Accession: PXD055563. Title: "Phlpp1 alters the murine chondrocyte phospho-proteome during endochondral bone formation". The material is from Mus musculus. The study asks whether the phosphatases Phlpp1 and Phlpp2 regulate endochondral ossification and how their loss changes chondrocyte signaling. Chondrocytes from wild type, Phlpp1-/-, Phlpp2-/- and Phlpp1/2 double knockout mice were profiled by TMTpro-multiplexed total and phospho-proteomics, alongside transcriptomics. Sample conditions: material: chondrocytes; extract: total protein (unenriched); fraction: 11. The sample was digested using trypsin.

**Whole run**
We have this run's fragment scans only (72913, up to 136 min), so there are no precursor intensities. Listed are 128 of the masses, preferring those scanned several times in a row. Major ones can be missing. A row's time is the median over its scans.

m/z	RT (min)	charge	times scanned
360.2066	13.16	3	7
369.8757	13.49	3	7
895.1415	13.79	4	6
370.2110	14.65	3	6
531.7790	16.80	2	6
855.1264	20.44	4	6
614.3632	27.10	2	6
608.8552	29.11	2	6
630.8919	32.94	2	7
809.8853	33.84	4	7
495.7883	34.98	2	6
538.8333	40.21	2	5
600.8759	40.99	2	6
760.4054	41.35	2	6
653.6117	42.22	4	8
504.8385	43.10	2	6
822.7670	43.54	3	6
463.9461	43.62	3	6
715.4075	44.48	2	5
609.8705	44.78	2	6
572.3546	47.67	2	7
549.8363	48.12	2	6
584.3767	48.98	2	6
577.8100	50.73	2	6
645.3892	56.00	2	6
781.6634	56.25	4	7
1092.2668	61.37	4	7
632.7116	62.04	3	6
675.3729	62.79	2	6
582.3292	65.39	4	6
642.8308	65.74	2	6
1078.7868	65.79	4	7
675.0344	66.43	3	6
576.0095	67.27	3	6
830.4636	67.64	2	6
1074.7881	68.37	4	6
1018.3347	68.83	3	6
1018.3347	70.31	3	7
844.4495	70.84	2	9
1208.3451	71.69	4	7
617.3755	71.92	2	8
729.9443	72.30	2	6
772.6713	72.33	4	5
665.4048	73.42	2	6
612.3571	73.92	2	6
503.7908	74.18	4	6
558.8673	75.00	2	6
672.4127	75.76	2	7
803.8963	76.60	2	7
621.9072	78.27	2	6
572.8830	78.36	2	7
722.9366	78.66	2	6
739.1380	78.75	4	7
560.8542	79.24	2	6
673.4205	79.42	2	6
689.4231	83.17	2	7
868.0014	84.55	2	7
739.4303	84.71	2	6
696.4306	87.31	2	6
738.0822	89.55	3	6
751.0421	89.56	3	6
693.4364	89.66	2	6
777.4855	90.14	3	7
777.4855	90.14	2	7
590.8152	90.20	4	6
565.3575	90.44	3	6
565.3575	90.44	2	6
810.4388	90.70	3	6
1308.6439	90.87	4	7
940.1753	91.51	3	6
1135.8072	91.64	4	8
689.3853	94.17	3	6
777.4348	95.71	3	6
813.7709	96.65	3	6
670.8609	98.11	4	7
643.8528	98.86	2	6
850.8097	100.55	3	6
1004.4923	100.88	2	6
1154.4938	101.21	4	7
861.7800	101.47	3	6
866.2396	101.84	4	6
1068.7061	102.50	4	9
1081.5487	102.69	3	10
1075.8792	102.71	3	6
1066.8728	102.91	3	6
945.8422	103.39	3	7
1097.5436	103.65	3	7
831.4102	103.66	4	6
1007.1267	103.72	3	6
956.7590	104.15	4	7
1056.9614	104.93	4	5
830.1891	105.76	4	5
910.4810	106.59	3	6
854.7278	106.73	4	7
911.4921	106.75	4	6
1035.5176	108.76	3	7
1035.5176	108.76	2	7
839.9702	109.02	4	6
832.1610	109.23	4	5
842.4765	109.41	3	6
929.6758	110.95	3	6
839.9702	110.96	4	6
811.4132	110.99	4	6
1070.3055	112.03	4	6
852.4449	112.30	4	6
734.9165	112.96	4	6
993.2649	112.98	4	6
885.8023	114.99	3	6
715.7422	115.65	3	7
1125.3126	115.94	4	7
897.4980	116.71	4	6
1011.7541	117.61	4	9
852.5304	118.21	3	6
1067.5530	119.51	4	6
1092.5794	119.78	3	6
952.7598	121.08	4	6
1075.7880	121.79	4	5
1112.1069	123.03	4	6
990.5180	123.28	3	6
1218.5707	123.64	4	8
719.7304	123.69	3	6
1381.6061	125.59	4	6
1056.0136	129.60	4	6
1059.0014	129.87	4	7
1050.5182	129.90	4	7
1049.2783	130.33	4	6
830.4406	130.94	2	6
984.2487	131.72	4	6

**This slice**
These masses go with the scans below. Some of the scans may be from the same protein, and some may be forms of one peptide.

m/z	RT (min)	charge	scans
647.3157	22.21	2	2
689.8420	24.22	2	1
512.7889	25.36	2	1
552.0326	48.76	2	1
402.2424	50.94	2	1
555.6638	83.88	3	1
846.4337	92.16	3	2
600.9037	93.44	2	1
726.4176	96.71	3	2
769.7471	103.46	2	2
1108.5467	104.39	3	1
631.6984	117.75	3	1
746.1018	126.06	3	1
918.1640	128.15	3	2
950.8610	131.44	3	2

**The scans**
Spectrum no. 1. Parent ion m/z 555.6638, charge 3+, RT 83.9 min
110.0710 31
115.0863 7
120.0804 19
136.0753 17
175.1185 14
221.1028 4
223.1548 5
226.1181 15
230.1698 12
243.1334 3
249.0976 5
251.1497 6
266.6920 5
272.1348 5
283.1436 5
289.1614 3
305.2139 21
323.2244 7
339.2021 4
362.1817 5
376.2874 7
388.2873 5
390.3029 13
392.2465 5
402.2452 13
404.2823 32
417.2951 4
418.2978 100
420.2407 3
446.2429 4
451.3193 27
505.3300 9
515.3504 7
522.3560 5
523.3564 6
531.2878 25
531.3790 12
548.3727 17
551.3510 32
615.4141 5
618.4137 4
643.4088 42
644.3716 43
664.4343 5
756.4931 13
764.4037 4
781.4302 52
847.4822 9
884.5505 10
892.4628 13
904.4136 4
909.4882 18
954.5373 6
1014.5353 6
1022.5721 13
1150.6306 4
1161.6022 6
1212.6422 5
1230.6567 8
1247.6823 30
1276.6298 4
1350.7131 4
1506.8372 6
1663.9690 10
Identified fragments: y1+ +R at 175.1185 | y2+ +N at 289.1614 | y3+ +L at 402.2452 | y4+ +E at 531.2878 | y5+ +L at 644.3716 | y6+ +H at 781.4302 | y7+ +Q at 909.4882 | y8+ +L at 1022.5721 | y9+ +Q at 1150.6306 | y10+ +P at 1247.6823 | b1+ +(tmtpro)-L at 418.2978 | b2+ +P at 515.3504 | b3+ +Q at 643.4088 | b4+ +L at 756.4931 | b5+ +Q at 884.5505 | y2-NH3+ at 272.1348 | y6-NH3+ at 764.4037 | y7-NH3+ at 892.4628 | y7-H2O++ at 446.2429 | y10-NH3+ at 1230.6567 | a1+ at 390.3029 | a3+ at 615.4141 | internal HL-CO at 223.1548 | internal PQ at 226.1181 | internal LE at 243.1334 | internal HL at 251.1497 | internal PQL at 339.2021 | imm H at 110.0710 | whole tag at 305.2139
Rank 1: (tmtpro)-LPQLQHLELNR
Match confidence: 99%
From: Leucine-rich repeats and immunoglobulin-like domains protein 3 (Lrig3, Q6P1C6)

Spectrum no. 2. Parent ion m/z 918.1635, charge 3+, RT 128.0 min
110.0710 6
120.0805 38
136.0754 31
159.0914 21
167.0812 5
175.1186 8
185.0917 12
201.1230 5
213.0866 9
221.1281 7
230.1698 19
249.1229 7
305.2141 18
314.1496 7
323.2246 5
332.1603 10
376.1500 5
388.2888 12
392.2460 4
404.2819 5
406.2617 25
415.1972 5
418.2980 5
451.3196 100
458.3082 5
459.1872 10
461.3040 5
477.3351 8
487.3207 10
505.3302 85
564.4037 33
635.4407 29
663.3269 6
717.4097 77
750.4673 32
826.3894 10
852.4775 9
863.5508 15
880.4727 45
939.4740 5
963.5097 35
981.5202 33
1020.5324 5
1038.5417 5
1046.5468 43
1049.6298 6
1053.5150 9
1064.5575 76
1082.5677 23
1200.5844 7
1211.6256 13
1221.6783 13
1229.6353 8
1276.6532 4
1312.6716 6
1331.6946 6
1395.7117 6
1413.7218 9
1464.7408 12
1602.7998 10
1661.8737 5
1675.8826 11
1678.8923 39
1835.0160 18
Identified fragments: y1+ +K(tmtpro) at 451.3196 | y2+ +I at 564.4037 | y3+ +A at 635.4407 | y4+ +D at 750.4673 | y5+ +L at 863.5508 | y6+ +W at 1049.6298 | y8+ +GD at 1221.6783 | b1+ +(tmtpro)-T at 406.2617 | b2+ +V at 505.3302 | b4+ +PD at 717.4097 | b5+ +Y at 880.4727 | b6+ +T at 981.5202 | b7+ +T at 1082.5677 | b8+ +F at 1229.6353 | b2-H2O+ at 487.3207 | b6-H2O+ at 963.5097 | b7-H2O+ at 1064.5575 | b8-H2O+ at 1211.6256 | b9-H2O+ at 1312.6716 | b10-H2O+ at 1413.7218 | a2+ at 477.3351 | a5+ at 852.4775 | internal PD-CO at 185.0917 | internal TV at 201.1230 | internal PD at 213.0866 | internal TF-CO at 221.1281 | internal TF at 249.1229 | internal PDY at 376.1500 | internal DWL at 415.1972 | imm F at 120.0805 | imm Y at 136.0754 | imm W at 159.0914 | whole tag at 305.2141
Rank 1: (tmtpro)-TVPDYTTFTTVGDWLDAIK(tmtpro) as its M+1 isotope
Match confidence: 99%
From: Ephrin type-B receptor 3 (Ephb3, P54754)

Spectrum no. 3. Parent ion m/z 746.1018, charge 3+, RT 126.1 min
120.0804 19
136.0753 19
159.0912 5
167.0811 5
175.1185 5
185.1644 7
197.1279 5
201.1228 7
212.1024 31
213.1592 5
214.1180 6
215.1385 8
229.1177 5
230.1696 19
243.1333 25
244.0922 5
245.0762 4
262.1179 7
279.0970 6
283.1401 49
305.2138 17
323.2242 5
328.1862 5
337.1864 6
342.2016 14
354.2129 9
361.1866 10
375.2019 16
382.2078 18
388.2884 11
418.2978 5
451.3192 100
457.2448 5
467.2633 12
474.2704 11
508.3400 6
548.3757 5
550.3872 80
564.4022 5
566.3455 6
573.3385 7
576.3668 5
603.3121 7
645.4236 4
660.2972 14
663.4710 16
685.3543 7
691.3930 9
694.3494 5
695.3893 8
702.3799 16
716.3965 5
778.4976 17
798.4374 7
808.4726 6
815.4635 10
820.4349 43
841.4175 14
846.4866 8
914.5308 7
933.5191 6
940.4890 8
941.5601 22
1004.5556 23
Identified fragments: y1+ +K(tmtpro) at 451.3192 | y2+ +V at 550.3872 | y3+ +I at 663.4710 | y4+ +D at 778.4976 | y5+ +Y at 941.5601 | b2+ +IE at 243.1333 | b3+ +V at 342.2016 | b6+ +VNF at 702.3799 | b7+ +L at 815.4635 | b8+ +V at 914.5308 | b6-NH3+ at 685.3543 | b7-NH3+ at 798.4374 | a2+ at 215.1385 | internal LV-CO at 185.1644 | internal VP at 197.1279 | internal EV-CO at 201.1228 | internal PN at 212.1024 | internal LV at 213.1592 | internal VN at 214.1180 | internal EV at 229.1177 | internal NF at 262.1179 | internal YD at 279.0970 | internal PNA at 283.1401 | internal EVV at 328.1862 | internal VNF at 361.1866 | internal NFL at 375.2019 | internal VPNA at 382.2078 | internal VNFL at 474.2704 | internal PNAVYD at 660.2972 | imm F at 120.0804 | imm Y at 136.0753 | whole tag at 305.2138
Rank 1: IEVVNFLVPNAVYDIVK(tmtpro)
Match confidence: 99%
From: Erlin-2 (Erlin2, Q8BFZ9)

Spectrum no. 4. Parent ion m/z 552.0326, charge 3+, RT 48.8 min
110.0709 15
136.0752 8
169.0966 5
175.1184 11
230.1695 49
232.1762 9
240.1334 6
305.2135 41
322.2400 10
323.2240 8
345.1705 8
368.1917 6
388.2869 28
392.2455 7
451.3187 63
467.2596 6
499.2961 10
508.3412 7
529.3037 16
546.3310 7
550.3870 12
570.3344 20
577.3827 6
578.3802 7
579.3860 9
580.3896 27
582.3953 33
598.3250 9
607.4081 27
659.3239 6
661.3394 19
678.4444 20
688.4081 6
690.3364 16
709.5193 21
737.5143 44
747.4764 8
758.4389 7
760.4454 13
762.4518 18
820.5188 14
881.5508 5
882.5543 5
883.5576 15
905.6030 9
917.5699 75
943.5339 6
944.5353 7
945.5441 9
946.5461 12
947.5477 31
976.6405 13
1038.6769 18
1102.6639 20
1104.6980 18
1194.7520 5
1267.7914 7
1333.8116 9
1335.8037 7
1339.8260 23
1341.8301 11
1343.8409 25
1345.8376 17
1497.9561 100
Identified fragments: y1+ +K(tmtpro) at 451.3187 | y2+ +V at 550.3870 | y3+ +G at 607.4081 | y4+ +A at 678.4444 | y6+ +AA at 820.5188 | y7+ +P at 917.5699 | b1+ +(tmtpro)-K(tmtpro) at 737.5143 | b3+ +PA at 905.6030 | b4+ +A at 976.6405 | b6+ +AG at 1104.6980 | a1+ at 709.5193 | internal PAA at 240.1334 | internal PAAAG at 368.1917 | internal PAAAGV at 467.2596 | whole tag at 305.2135
Rank 1: (tmtpro)-K(tmtpro)PAAAGVK(tmtpro)
Match confidence: 99%
From: Histone H1.5 (H1-5, P43276)

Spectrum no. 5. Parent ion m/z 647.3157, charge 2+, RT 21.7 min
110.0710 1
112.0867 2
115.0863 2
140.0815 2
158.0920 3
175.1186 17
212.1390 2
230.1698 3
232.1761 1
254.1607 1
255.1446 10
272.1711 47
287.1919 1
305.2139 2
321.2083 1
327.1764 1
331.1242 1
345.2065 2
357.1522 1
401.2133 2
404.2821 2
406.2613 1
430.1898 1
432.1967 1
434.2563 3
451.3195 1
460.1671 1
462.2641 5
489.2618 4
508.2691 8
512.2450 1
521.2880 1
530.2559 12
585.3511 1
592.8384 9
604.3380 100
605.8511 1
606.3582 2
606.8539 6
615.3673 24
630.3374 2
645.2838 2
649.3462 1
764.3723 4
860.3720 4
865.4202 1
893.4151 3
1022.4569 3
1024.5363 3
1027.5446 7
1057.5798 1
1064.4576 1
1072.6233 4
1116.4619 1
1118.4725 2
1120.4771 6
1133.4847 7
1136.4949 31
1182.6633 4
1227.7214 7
Identified fragments: y1+ +R at 175.1186 | y2+ +P at 272.1711 | y3+ +E at 401.2133 | y4+ +E at 530.2559 | y5+ +D at 645.2838 | y7+ +SQ at 860.3720 | b1+ +(tmtpro)-E at 434.2563 | b2+ +S at 521.2880 | b3+ +Q at 649.3462 | b4+ +D at 764.3723 | b5+ +E at 893.4151 | b6+ +E at 1022.4569 | y1-NH3+ at 158.0920 | y2-H2O+ at 254.1607 | y2-NH3+ at 255.1446 | y4-H2O+ at 512.2450 | a1+ at 406.2613 | a5+ at 865.4202 | internal SQD at 331.1242 | internal SQDE at 460.1671 | imm R-NH3 at 112.0867 | whole tag at 305.2139
Rank 1: (tmtpro)-ESQDEEPR
Match confidence: 99%
From: Epidermal growth factor receptor kinase substrate 8-like protein 2 (Eps8l2, Q99K30)

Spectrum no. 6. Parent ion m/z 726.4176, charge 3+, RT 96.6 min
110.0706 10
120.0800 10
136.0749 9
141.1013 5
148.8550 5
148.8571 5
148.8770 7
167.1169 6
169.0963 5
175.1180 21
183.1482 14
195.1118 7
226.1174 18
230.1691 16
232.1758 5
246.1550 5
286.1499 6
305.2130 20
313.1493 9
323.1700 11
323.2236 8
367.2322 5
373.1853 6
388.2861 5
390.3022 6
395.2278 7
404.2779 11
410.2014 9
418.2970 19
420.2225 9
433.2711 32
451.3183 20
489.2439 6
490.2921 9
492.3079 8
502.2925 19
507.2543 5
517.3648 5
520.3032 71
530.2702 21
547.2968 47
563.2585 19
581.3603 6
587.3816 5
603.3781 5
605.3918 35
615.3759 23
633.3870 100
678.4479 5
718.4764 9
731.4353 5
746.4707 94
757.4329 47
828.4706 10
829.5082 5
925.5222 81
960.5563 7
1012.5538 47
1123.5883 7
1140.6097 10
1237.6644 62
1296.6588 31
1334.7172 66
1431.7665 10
Identified fragments: y1+ +R at 175.1180 | y4+ +PFQ at 547.2968 | y6+ +PI at 757.4329 | y7+ +A at 828.4706 | y8+ +P at 925.5222 | y9+ +S at 1012.5538 | y10+ +Q at 1140.6097 | y11+ +P at 1237.6644 | y12+ +P at 1334.7172 | y13+ +P at 1431.7665 | b1+ +(tmtpro)-Q at 433.2711 | b2+ +S at 520.3032 | b3+ +I at 633.3870 | b4+ +L at 746.4707 | y2-NH3+ at 286.1499 | y4-NH3+ at 530.2702 | y10-NH3+ at 1123.5883 | b2-H2O+ at 502.2925 | b3-H2O+ at 615.3759 | a2+ at 492.3079 | a3+ at 605.3918 | a4+ at 718.4764 | internal PA-CO at 141.1013 | internal PP-CO at 167.1169 | internal PA at 169.0963 | internal PP at 195.1118 | internal PQ at 226.1174 | internal PQS at 313.1493 | internal PPQ at 323.1700 | internal PFQ at 373.1853 | internal PPQS at 410.2014 | internal PPPQ at 420.2225 | internal PPPQS at 507.2543 | imm F at 120.0800 | whole tag at 305.2130
Rank 1: (tmtpro)-QSILPPPQSPAPIPFQR
Match confidence: 99%
From: Epidermal growth factor receptor kinase substrate 8-like protein 2 (Eps8l2, Q99K30)

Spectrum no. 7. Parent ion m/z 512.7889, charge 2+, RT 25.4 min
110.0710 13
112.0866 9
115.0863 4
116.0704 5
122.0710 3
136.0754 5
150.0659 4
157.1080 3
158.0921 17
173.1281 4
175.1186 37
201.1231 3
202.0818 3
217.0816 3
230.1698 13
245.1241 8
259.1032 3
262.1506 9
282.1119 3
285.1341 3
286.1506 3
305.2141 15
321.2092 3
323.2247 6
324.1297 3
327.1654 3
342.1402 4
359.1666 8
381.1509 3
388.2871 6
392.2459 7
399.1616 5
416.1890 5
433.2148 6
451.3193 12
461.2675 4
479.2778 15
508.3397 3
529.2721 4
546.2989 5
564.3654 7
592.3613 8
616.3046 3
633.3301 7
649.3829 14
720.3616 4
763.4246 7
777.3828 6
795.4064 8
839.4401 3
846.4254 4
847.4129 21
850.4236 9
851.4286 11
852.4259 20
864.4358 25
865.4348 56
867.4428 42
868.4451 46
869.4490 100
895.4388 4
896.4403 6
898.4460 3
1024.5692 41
Identified fragments: y1+ +R at 175.1186 | y2+ +S at 262.1506 | y4+ +GN at 433.2148 | y5+ +L at 546.2989 | y6+ +S at 633.3301 | b1+ +(tmtpro)-S at 392.2459 | b2+ +S at 479.2778 | b3+ +L at 592.3613 | b4+ +G at 649.3829 | b5+ +N at 763.4246 | y1-H2O+ at 157.1080 | y1-NH3+ at 158.0921 | y2-NH3+ at 245.1241 | y3-NH3+ at 359.1666 | y4-NH3+ at 416.1890 | y5-NH3+ at 529.2721 | y6-NH3+ at 616.3046 | b2-H2O+ at 461.2675 | a3+ at 564.3654 | precursor+ at 1024.5692 | internal GNS at 259.1032 | imm R-NH3 at 112.0866 | whole tag at 305.2141
Rank 1: (tmtpro)-SSLGNSR
Match confidence: 99%
From: Pleckstrin homology-like domain family B member 2 (Phldb2, Q8K1N2)

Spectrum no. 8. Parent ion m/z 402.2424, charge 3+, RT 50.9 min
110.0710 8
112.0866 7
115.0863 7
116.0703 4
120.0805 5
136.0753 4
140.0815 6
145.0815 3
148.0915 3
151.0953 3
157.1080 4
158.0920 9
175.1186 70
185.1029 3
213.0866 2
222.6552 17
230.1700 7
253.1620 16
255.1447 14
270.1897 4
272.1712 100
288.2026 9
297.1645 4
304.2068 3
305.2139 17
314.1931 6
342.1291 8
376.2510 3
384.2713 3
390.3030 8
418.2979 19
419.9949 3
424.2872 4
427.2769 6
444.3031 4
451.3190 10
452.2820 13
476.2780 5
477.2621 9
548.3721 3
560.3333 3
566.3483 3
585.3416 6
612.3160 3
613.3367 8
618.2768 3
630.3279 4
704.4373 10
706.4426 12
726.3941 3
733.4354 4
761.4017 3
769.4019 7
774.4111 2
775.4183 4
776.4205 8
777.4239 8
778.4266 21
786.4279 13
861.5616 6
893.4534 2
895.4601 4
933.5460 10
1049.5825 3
Identified fragments: -
Rank 1: unknown

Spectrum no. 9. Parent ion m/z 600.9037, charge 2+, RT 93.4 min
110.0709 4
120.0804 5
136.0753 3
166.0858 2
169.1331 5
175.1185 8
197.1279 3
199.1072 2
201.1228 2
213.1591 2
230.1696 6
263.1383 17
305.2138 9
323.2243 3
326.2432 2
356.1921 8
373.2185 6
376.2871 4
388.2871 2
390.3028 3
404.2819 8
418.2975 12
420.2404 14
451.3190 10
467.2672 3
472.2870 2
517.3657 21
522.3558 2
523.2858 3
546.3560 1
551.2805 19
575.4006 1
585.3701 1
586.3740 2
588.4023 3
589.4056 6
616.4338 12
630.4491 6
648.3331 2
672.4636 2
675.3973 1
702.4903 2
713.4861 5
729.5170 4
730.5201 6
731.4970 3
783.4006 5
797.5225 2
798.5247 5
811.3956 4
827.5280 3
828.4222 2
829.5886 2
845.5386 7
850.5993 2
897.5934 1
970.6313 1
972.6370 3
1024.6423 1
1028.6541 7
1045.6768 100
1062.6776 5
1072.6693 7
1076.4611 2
Identified fragments: y1+ +R at 175.1185 | y3+ +PT at 373.2185 | y4+ +V at 472.2870 | y5+ +L at 585.3701 | y7+ +LV at 797.5225 | b1+ +(tmtpro)-V at 404.2819 | b2+ +L at 517.3657 | b3+ +V at 616.4338 | b4+ +L at 729.5170 | y3-NH3+ at 356.1921 | a1+ at 376.2871 | whole tag at 305.2138
Rank 1: (tmtpro)-VLVLVPTR
Match confidence: 99%
From: Probable ATP-dependent RNA helicase DDX27 (Ddx27, Q921N6)

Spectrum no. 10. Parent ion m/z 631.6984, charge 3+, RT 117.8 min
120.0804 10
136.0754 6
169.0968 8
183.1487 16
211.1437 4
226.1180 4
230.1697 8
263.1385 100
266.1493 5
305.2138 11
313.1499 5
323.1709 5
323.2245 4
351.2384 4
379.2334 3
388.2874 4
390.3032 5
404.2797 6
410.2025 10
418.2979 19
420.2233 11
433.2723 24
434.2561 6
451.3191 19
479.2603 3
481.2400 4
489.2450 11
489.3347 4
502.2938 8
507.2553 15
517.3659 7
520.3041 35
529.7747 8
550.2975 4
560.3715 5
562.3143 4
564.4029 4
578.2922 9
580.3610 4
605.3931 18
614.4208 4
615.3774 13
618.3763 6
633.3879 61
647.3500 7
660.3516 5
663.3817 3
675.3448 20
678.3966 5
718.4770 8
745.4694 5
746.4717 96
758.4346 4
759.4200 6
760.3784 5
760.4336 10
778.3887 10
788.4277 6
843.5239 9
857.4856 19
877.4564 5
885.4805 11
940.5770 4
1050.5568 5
Relative to scan 6, this peptide measures about 284.16 Da lighter. The peaks in common include scan 6's b1+, b2+, b3+ and b4+. Shifted by that mass: that scan's y4+ to 263.1385 (y2+ here), y12+ to 1050.5568 (y10+ here).
Identified fragments: y2+ +PF at 263.1385 | y10+ at 1050.5568 | b1+ +(tmtpro)-Q at 433.2723 | b2+ +S at 520.3041 | b3+ +I at 633.3879 | b4+ +L at 746.4717 | b5+ +P at 843.5239 | b6+ +P at 940.5770 | b2-H2O+ at 502.2938 | b3-H2O+ at 615.3774 | a3+ at 605.3931 | a4+ at 718.4770 | internal PA at 169.0968 | internal LP-CO at 183.1487 | internal LP at 211.1437 | internal PQ at 226.1180 | internal PAP at 266.1493 | internal PQS at 313.1499 | internal PPQ at 323.1709 | internal PAPI at 379.2334 | internal PPQS at 410.2025 | internal PPPQ at 420.2233 | internal PQSPA at 481.2400 | internal PPPQS at 507.2553 | internal PPQSPA at 578.2922 | imm F at 120.0804 | whole tag at 305.2138
Rank 1: (tmtpro)-QSILPPPQSPAPIPF
Match confidence: 99%
From: Epidermal growth factor receptor kinase substrate 8-like protein 2 (Eps8l2, Q99K30)

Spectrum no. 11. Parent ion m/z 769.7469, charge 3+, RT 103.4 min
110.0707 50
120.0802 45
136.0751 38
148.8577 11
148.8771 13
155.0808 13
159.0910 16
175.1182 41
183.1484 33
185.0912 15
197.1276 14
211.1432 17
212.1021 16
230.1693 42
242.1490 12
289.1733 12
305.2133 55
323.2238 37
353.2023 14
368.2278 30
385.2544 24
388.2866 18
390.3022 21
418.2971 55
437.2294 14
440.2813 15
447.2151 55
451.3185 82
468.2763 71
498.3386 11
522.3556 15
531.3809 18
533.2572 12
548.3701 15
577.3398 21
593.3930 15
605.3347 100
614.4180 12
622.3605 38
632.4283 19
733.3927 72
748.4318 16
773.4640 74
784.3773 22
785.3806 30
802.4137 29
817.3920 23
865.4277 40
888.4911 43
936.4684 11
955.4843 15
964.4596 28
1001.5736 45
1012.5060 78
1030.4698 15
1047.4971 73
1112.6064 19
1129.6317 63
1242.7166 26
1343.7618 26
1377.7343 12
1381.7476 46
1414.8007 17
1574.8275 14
Identified fragments: y1+ +R at 175.1182 | y3+ +PI at 385.2544 | y4+ +L at 498.3386 | y6+ +FQ at 773.4640 | y7+ +D at 888.4911 | y8+ +L at 1001.5736 | y9+ +Q at 1129.6317 | y10+ +I at 1242.7166 | y11+ +T at 1343.7618 | y12+ +A at 1414.8007 | y13+ +C(cam) at 1574.8275 | b1+ +(tmtpro)-Y at 468.2763 | b2+ +H at 605.3347 | b3+ +Q at 733.3927 | b4++ +C(cam) at 447.2151 | b5+ +A at 964.4596 | b6++ +T at 533.2572 | y3-NH3+ at 368.2278 | y9-NH3+ at 1112.6064 | b6-H2O+ at 1047.4971 | a1+ at 440.2813 | a2+ at 577.3398 | a5+ at 936.4684 | internal LP-CO at 183.1484 | internal LP at 211.1432 | internal IQ at 242.1490 | imm H at 110.0707 | imm F at 120.0802 | imm Y at 136.0751 | whole tag at 305.2133
Rank 1: (tmtpro)-YHQC(cam)ATIQLDFQLPIR
Match confidence: 99%
From: Threonine--tRNA ligase 1, cytoplasmic (Tars1, Q9D0R2) (or a close relative)

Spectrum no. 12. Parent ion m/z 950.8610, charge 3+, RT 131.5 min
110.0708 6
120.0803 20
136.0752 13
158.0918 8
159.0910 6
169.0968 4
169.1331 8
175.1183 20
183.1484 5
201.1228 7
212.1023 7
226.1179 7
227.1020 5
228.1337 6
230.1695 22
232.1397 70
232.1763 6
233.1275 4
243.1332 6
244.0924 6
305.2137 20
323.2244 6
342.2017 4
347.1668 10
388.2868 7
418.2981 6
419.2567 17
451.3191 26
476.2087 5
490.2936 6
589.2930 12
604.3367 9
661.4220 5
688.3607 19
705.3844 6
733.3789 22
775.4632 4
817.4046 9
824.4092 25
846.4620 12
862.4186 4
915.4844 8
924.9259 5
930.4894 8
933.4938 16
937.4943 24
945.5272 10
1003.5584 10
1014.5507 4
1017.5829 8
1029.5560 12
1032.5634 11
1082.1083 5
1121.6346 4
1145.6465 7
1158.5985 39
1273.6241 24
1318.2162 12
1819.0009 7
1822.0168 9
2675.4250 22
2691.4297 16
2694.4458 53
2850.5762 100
Identified fragments: y1+ +R at 175.1183 | y2+ +G at 232.1397 | y3+ +D at 347.1668 | y4+ +E at 476.2087 | y5+ +L at 589.2930 | y6+ +V at 688.3607 | y7+ +E at 817.4046 | y8+ +L at 930.4894 | y9+ +V at 1029.5560 | y10+ +E at 1158.5985 | y11+ +D at 1273.6241 | y13+ +LK(tmtpro) at 1819.0009 | b1+ +(tmtpro)-N at 419.2567 | b2+ +A at 490.2936 | b3+ +N at 604.3367 | b4+ +E at 733.3789 | b5+ +L at 846.4620 | b6+ +S at 933.4938 | b7+ +V at 1032.5634 | b8+ +L at 1145.6465 | b11+ +K(tmtpro)DE at 1822.0168 | b13++ +VL at 1017.5829 | b14++ +E at 1082.1083 | y1-NH3+ at 158.0918 | b6-H2O+ at 915.4844 | b7-H2O+ at 1014.5507 | a4+ at 705.3844 | precursor+ at 2850.5762 | internal LS at 201.1228 | internal EL at 243.1332 | internal NE at 244.0924 | internal EVL at 342.2017 | internal LK(tmtpro)D at 661.4220 | whole tag at 305.2137
Rank 1: (tmtpro)-NANELSVLK(tmtpro)DEVLEVLEDGR
Match confidence: 99%
From: Epidermal growth factor receptor kinase substrate 8-like protein 2 (Eps8l2, Q99K30)

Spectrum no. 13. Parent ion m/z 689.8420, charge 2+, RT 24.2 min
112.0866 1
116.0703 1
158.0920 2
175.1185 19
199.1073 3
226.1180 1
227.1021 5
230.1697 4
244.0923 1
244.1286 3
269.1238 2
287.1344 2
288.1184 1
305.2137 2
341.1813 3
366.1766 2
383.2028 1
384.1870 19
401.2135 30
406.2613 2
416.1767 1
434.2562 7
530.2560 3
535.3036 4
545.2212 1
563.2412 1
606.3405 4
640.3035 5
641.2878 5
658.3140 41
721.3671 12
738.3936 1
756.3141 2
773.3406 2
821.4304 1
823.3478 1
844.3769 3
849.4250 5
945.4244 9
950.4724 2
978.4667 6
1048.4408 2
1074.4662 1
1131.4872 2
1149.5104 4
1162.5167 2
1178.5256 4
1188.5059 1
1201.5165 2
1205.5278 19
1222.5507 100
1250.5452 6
Identified fragments: y1+ +R at 175.1185 | y3+ +PE at 401.2135 | y4+ +E at 530.2560 | y5+ +Q at 658.3140 | y6+ +D at 773.3406 | y7+ +A at 844.3769 | y8+ +T at 945.4244 | b1+ +(tmtpro)-E at 434.2562 | b2+ +T at 535.3036 | b3+ +A at 606.3405 | b4+ +D at 721.3671 | b5+ +Q at 849.4250 | b6+ +E at 978.4667 | y1-NH3+ at 158.0920 | y2-NH3+ at 287.1344 | y3-H2O+ at 383.2028 | y3-NH3+ at 384.1870 | y5-H2O+ at 640.3035 | y5-NH3+ at 641.2878 | y6-NH3+ at 756.3141 | a1+ at 406.2613 | a5+ at 821.4304 | a6+ at 950.4724 | internal EP-CO at 199.1073 | internal EP at 227.1021 | internal DQ at 244.0923 | internal TAD at 288.1184 | internal TADQ at 416.1767 | imm R-NH3 at 112.0866 | whole tag at 305.2137
Rank 1: (tmtpro)-ETADQEPER
Match confidence: 99%
From: Probable ATP-dependent RNA helicase DDX27 (Ddx27, Q921N6)

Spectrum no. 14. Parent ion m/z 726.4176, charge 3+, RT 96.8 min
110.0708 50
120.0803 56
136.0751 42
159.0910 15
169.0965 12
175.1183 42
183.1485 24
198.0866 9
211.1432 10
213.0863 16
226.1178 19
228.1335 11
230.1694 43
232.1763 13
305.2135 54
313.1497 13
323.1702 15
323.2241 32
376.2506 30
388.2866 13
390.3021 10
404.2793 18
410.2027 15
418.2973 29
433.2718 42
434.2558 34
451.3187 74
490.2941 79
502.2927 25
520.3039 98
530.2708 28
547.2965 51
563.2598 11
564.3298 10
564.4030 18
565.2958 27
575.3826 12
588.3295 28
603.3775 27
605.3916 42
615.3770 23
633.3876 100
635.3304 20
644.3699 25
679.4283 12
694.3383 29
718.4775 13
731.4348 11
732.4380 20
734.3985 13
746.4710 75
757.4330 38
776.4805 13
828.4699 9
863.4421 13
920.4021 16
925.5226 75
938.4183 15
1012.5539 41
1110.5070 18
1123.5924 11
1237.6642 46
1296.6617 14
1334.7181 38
Same precursor as scan 6 and at about the same time. Shared peaks include scan 6's y1+, y4+, y6+, y7+, y8+, y9+, y11+ and y12+.
Identified fragments: y1+ +R at 175.1183 | y4+ +PFQ at 547.2965 | y6+ +PI at 757.4330 | y7+ +A at 828.4699 | y8+ +P at 925.5226 | y9+ +S at 1012.5539 | y11+ +PQ at 1237.6642 | y12+ +P at 1334.7181 | b1+ +(tmtpro)-Q at 433.2718 | b2+ +S at 520.3039 | b3+ +I at 633.3876 | b4+ +L at 746.4710 | y4-NH3+ at 530.2708 | y10-NH3+ at 1123.5924 | b2-H2O+ at 502.2927 | b3-H2O+ at 615.3770 | a3+ at 605.3916 | a4+ at 718.4775 | internal PA at 169.0965 | internal LP-CO at 183.1485 | internal LP at 211.1432 | internal PQ at 226.1178 | internal PQS at 313.1497 | internal PPQ at 323.1702 | internal PPQS at 410.2027 | imm F at 120.0803 | whole tag at 305.2135
Rank 1: (tmtpro)-QSILPPPQSPAPIPFQR
Match confidence: 99%
From: Epidermal growth factor receptor kinase substrate 8-like protein 2 (Eps8l2, Q99K30)
Probable second peptide in the scan: (tmtpro)-SENVENTVIIPDIK(tmtpro) [z=3] - y1+ at 451.3187 | y2+ at 564.4030 | b3+ at 635.3304 | y3+ at 679.4283 | b4+ at 734.3985 | y4+ at 776.4805 | b5+ at 863.4421

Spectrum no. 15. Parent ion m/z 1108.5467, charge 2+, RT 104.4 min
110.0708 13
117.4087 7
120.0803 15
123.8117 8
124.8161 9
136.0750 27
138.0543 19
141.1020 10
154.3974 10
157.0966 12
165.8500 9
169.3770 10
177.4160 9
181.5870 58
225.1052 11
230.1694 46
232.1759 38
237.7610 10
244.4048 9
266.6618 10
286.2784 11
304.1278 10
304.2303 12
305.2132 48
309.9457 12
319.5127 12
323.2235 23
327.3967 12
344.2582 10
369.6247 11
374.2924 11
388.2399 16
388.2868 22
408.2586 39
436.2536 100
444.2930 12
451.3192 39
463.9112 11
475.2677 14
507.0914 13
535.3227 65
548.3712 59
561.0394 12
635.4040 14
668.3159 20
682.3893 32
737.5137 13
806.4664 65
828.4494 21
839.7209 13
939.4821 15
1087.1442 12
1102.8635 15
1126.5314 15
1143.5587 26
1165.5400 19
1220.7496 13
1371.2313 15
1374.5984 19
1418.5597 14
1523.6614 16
Identified fragments: -
Rank 1: unknown

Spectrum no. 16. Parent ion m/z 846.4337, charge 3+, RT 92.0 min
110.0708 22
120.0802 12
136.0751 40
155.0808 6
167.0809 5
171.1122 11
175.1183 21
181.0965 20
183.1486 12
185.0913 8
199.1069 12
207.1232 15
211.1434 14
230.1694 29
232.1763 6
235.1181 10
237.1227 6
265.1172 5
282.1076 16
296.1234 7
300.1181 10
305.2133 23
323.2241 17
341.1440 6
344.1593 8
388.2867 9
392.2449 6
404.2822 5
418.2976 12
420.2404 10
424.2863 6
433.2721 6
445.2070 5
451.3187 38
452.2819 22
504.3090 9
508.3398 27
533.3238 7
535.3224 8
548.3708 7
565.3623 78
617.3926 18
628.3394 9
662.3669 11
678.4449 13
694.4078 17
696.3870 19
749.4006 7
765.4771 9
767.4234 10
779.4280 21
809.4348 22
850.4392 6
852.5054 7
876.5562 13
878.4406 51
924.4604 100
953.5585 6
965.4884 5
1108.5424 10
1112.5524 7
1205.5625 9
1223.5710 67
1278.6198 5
Identified fragments: y1+ +K(tmtpro) at 451.3187 | y2+ +G at 508.3398 | y4+ +LG at 678.4449 | y5+ +S at 765.4771 | y6+ +S at 852.5054 | y7+ +T at 953.5585 | b1+ +(tmtpro)-F at 452.2819 | b2+ +L at 565.3623 | b3+ +E at 694.4078 | b4+ +D at 809.4348 | b5+ +D at 924.4604 | b7+ +PS at 1108.5424 | b8+ +D at 1223.5710 | b8-H2O+ at 1205.5625 | a1+ at 424.2863 | internal PS-H2O at 167.0809 | internal LG at 171.1122 | internal PT-H2O at 181.0965 | internal PS at 185.0913 | internal PT at 199.1069 | internal TY-CO at 237.1227 | internal TY at 265.1172 | internal DPS-H2O at 282.1076 | internal DPS at 300.1181 | imm F at 120.0802 | imm Y at 136.0751 | whole tag at 305.2133
Rank 1: (tmtpro)-FLEDDPSDPTYTSSLGGK(tmtpro)
Match confidence: 99%
From: Ephrin type-B receptor 3 (Ephb3, P54754)

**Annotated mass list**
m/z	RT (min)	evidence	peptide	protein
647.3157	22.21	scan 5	(tmtpro)-ESQDEEPR	Eps8l2
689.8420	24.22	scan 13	(tmtpro)-ETADQEPER	Ddx27
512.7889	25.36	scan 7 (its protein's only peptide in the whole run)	(tmtpro)-SSLGNSR	Phldb2 (rests on one peptide)
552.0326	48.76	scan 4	(tmtpro)-K(tmtpro)PAAAGVK(tmtpro)	H1-5
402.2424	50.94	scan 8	not assigned	-
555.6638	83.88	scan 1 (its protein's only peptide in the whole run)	(tmtpro)-LPQLQHLELNR	Lrig3 (rests on one peptide)
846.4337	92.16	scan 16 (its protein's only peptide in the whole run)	(tmtpro)-FLEDDPSDPTYTSSLGGK(tmtpro)	Ephb3 (rests on one peptide)
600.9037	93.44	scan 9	(tmtpro)-VLVLVPTR	Ddx27
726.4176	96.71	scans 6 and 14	(tmtpro)-QSILPPPQSPAPIPFQR	Eps8l2
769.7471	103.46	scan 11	(tmtpro)-YHQC(cam)ATIQLDFQLPIR	Tars1 (or a close relative)
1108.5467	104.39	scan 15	not assigned	-
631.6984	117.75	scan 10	(tmtpro)-QSILPPPQSPAPIPF	Eps8l2
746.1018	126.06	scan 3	IEVVNFLVPNAVYDIVK(tmtpro)	Erlin2
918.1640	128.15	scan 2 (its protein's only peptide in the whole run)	(tmtpro)-TVPDYTTFTTVGDWLDAIK(tmtpro) as its M+1 isotope	Ephb3 (rests on one peptide)
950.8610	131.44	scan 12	(tmtpro)-NANELSVLK(tmtpro)DEVLEVLEDGR	Eps8l2

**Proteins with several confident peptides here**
- Scans 2 and 16: 2 peptides of Ephrin type-B receptor 3 (Ephb3, P54754). These scans cover residues 777-794 and 915-933 of its 993 residues.
- Scans 5, 6, 10, 12 and 14: 4 peptides of Epidermal growth factor receptor kinase substrate 8-like protein 2 (Eps8l2, Q99K30). These scans cover residues 196-212, 241-248 and 510-529 of its 729 residues.
- Scans 9 and 13: 2 peptides of Probable ATP-dependent RNA helicase DDX27 (Ddx27, Q921N6). These scans cover residues 258-265 and 608-616 of its 760 residues.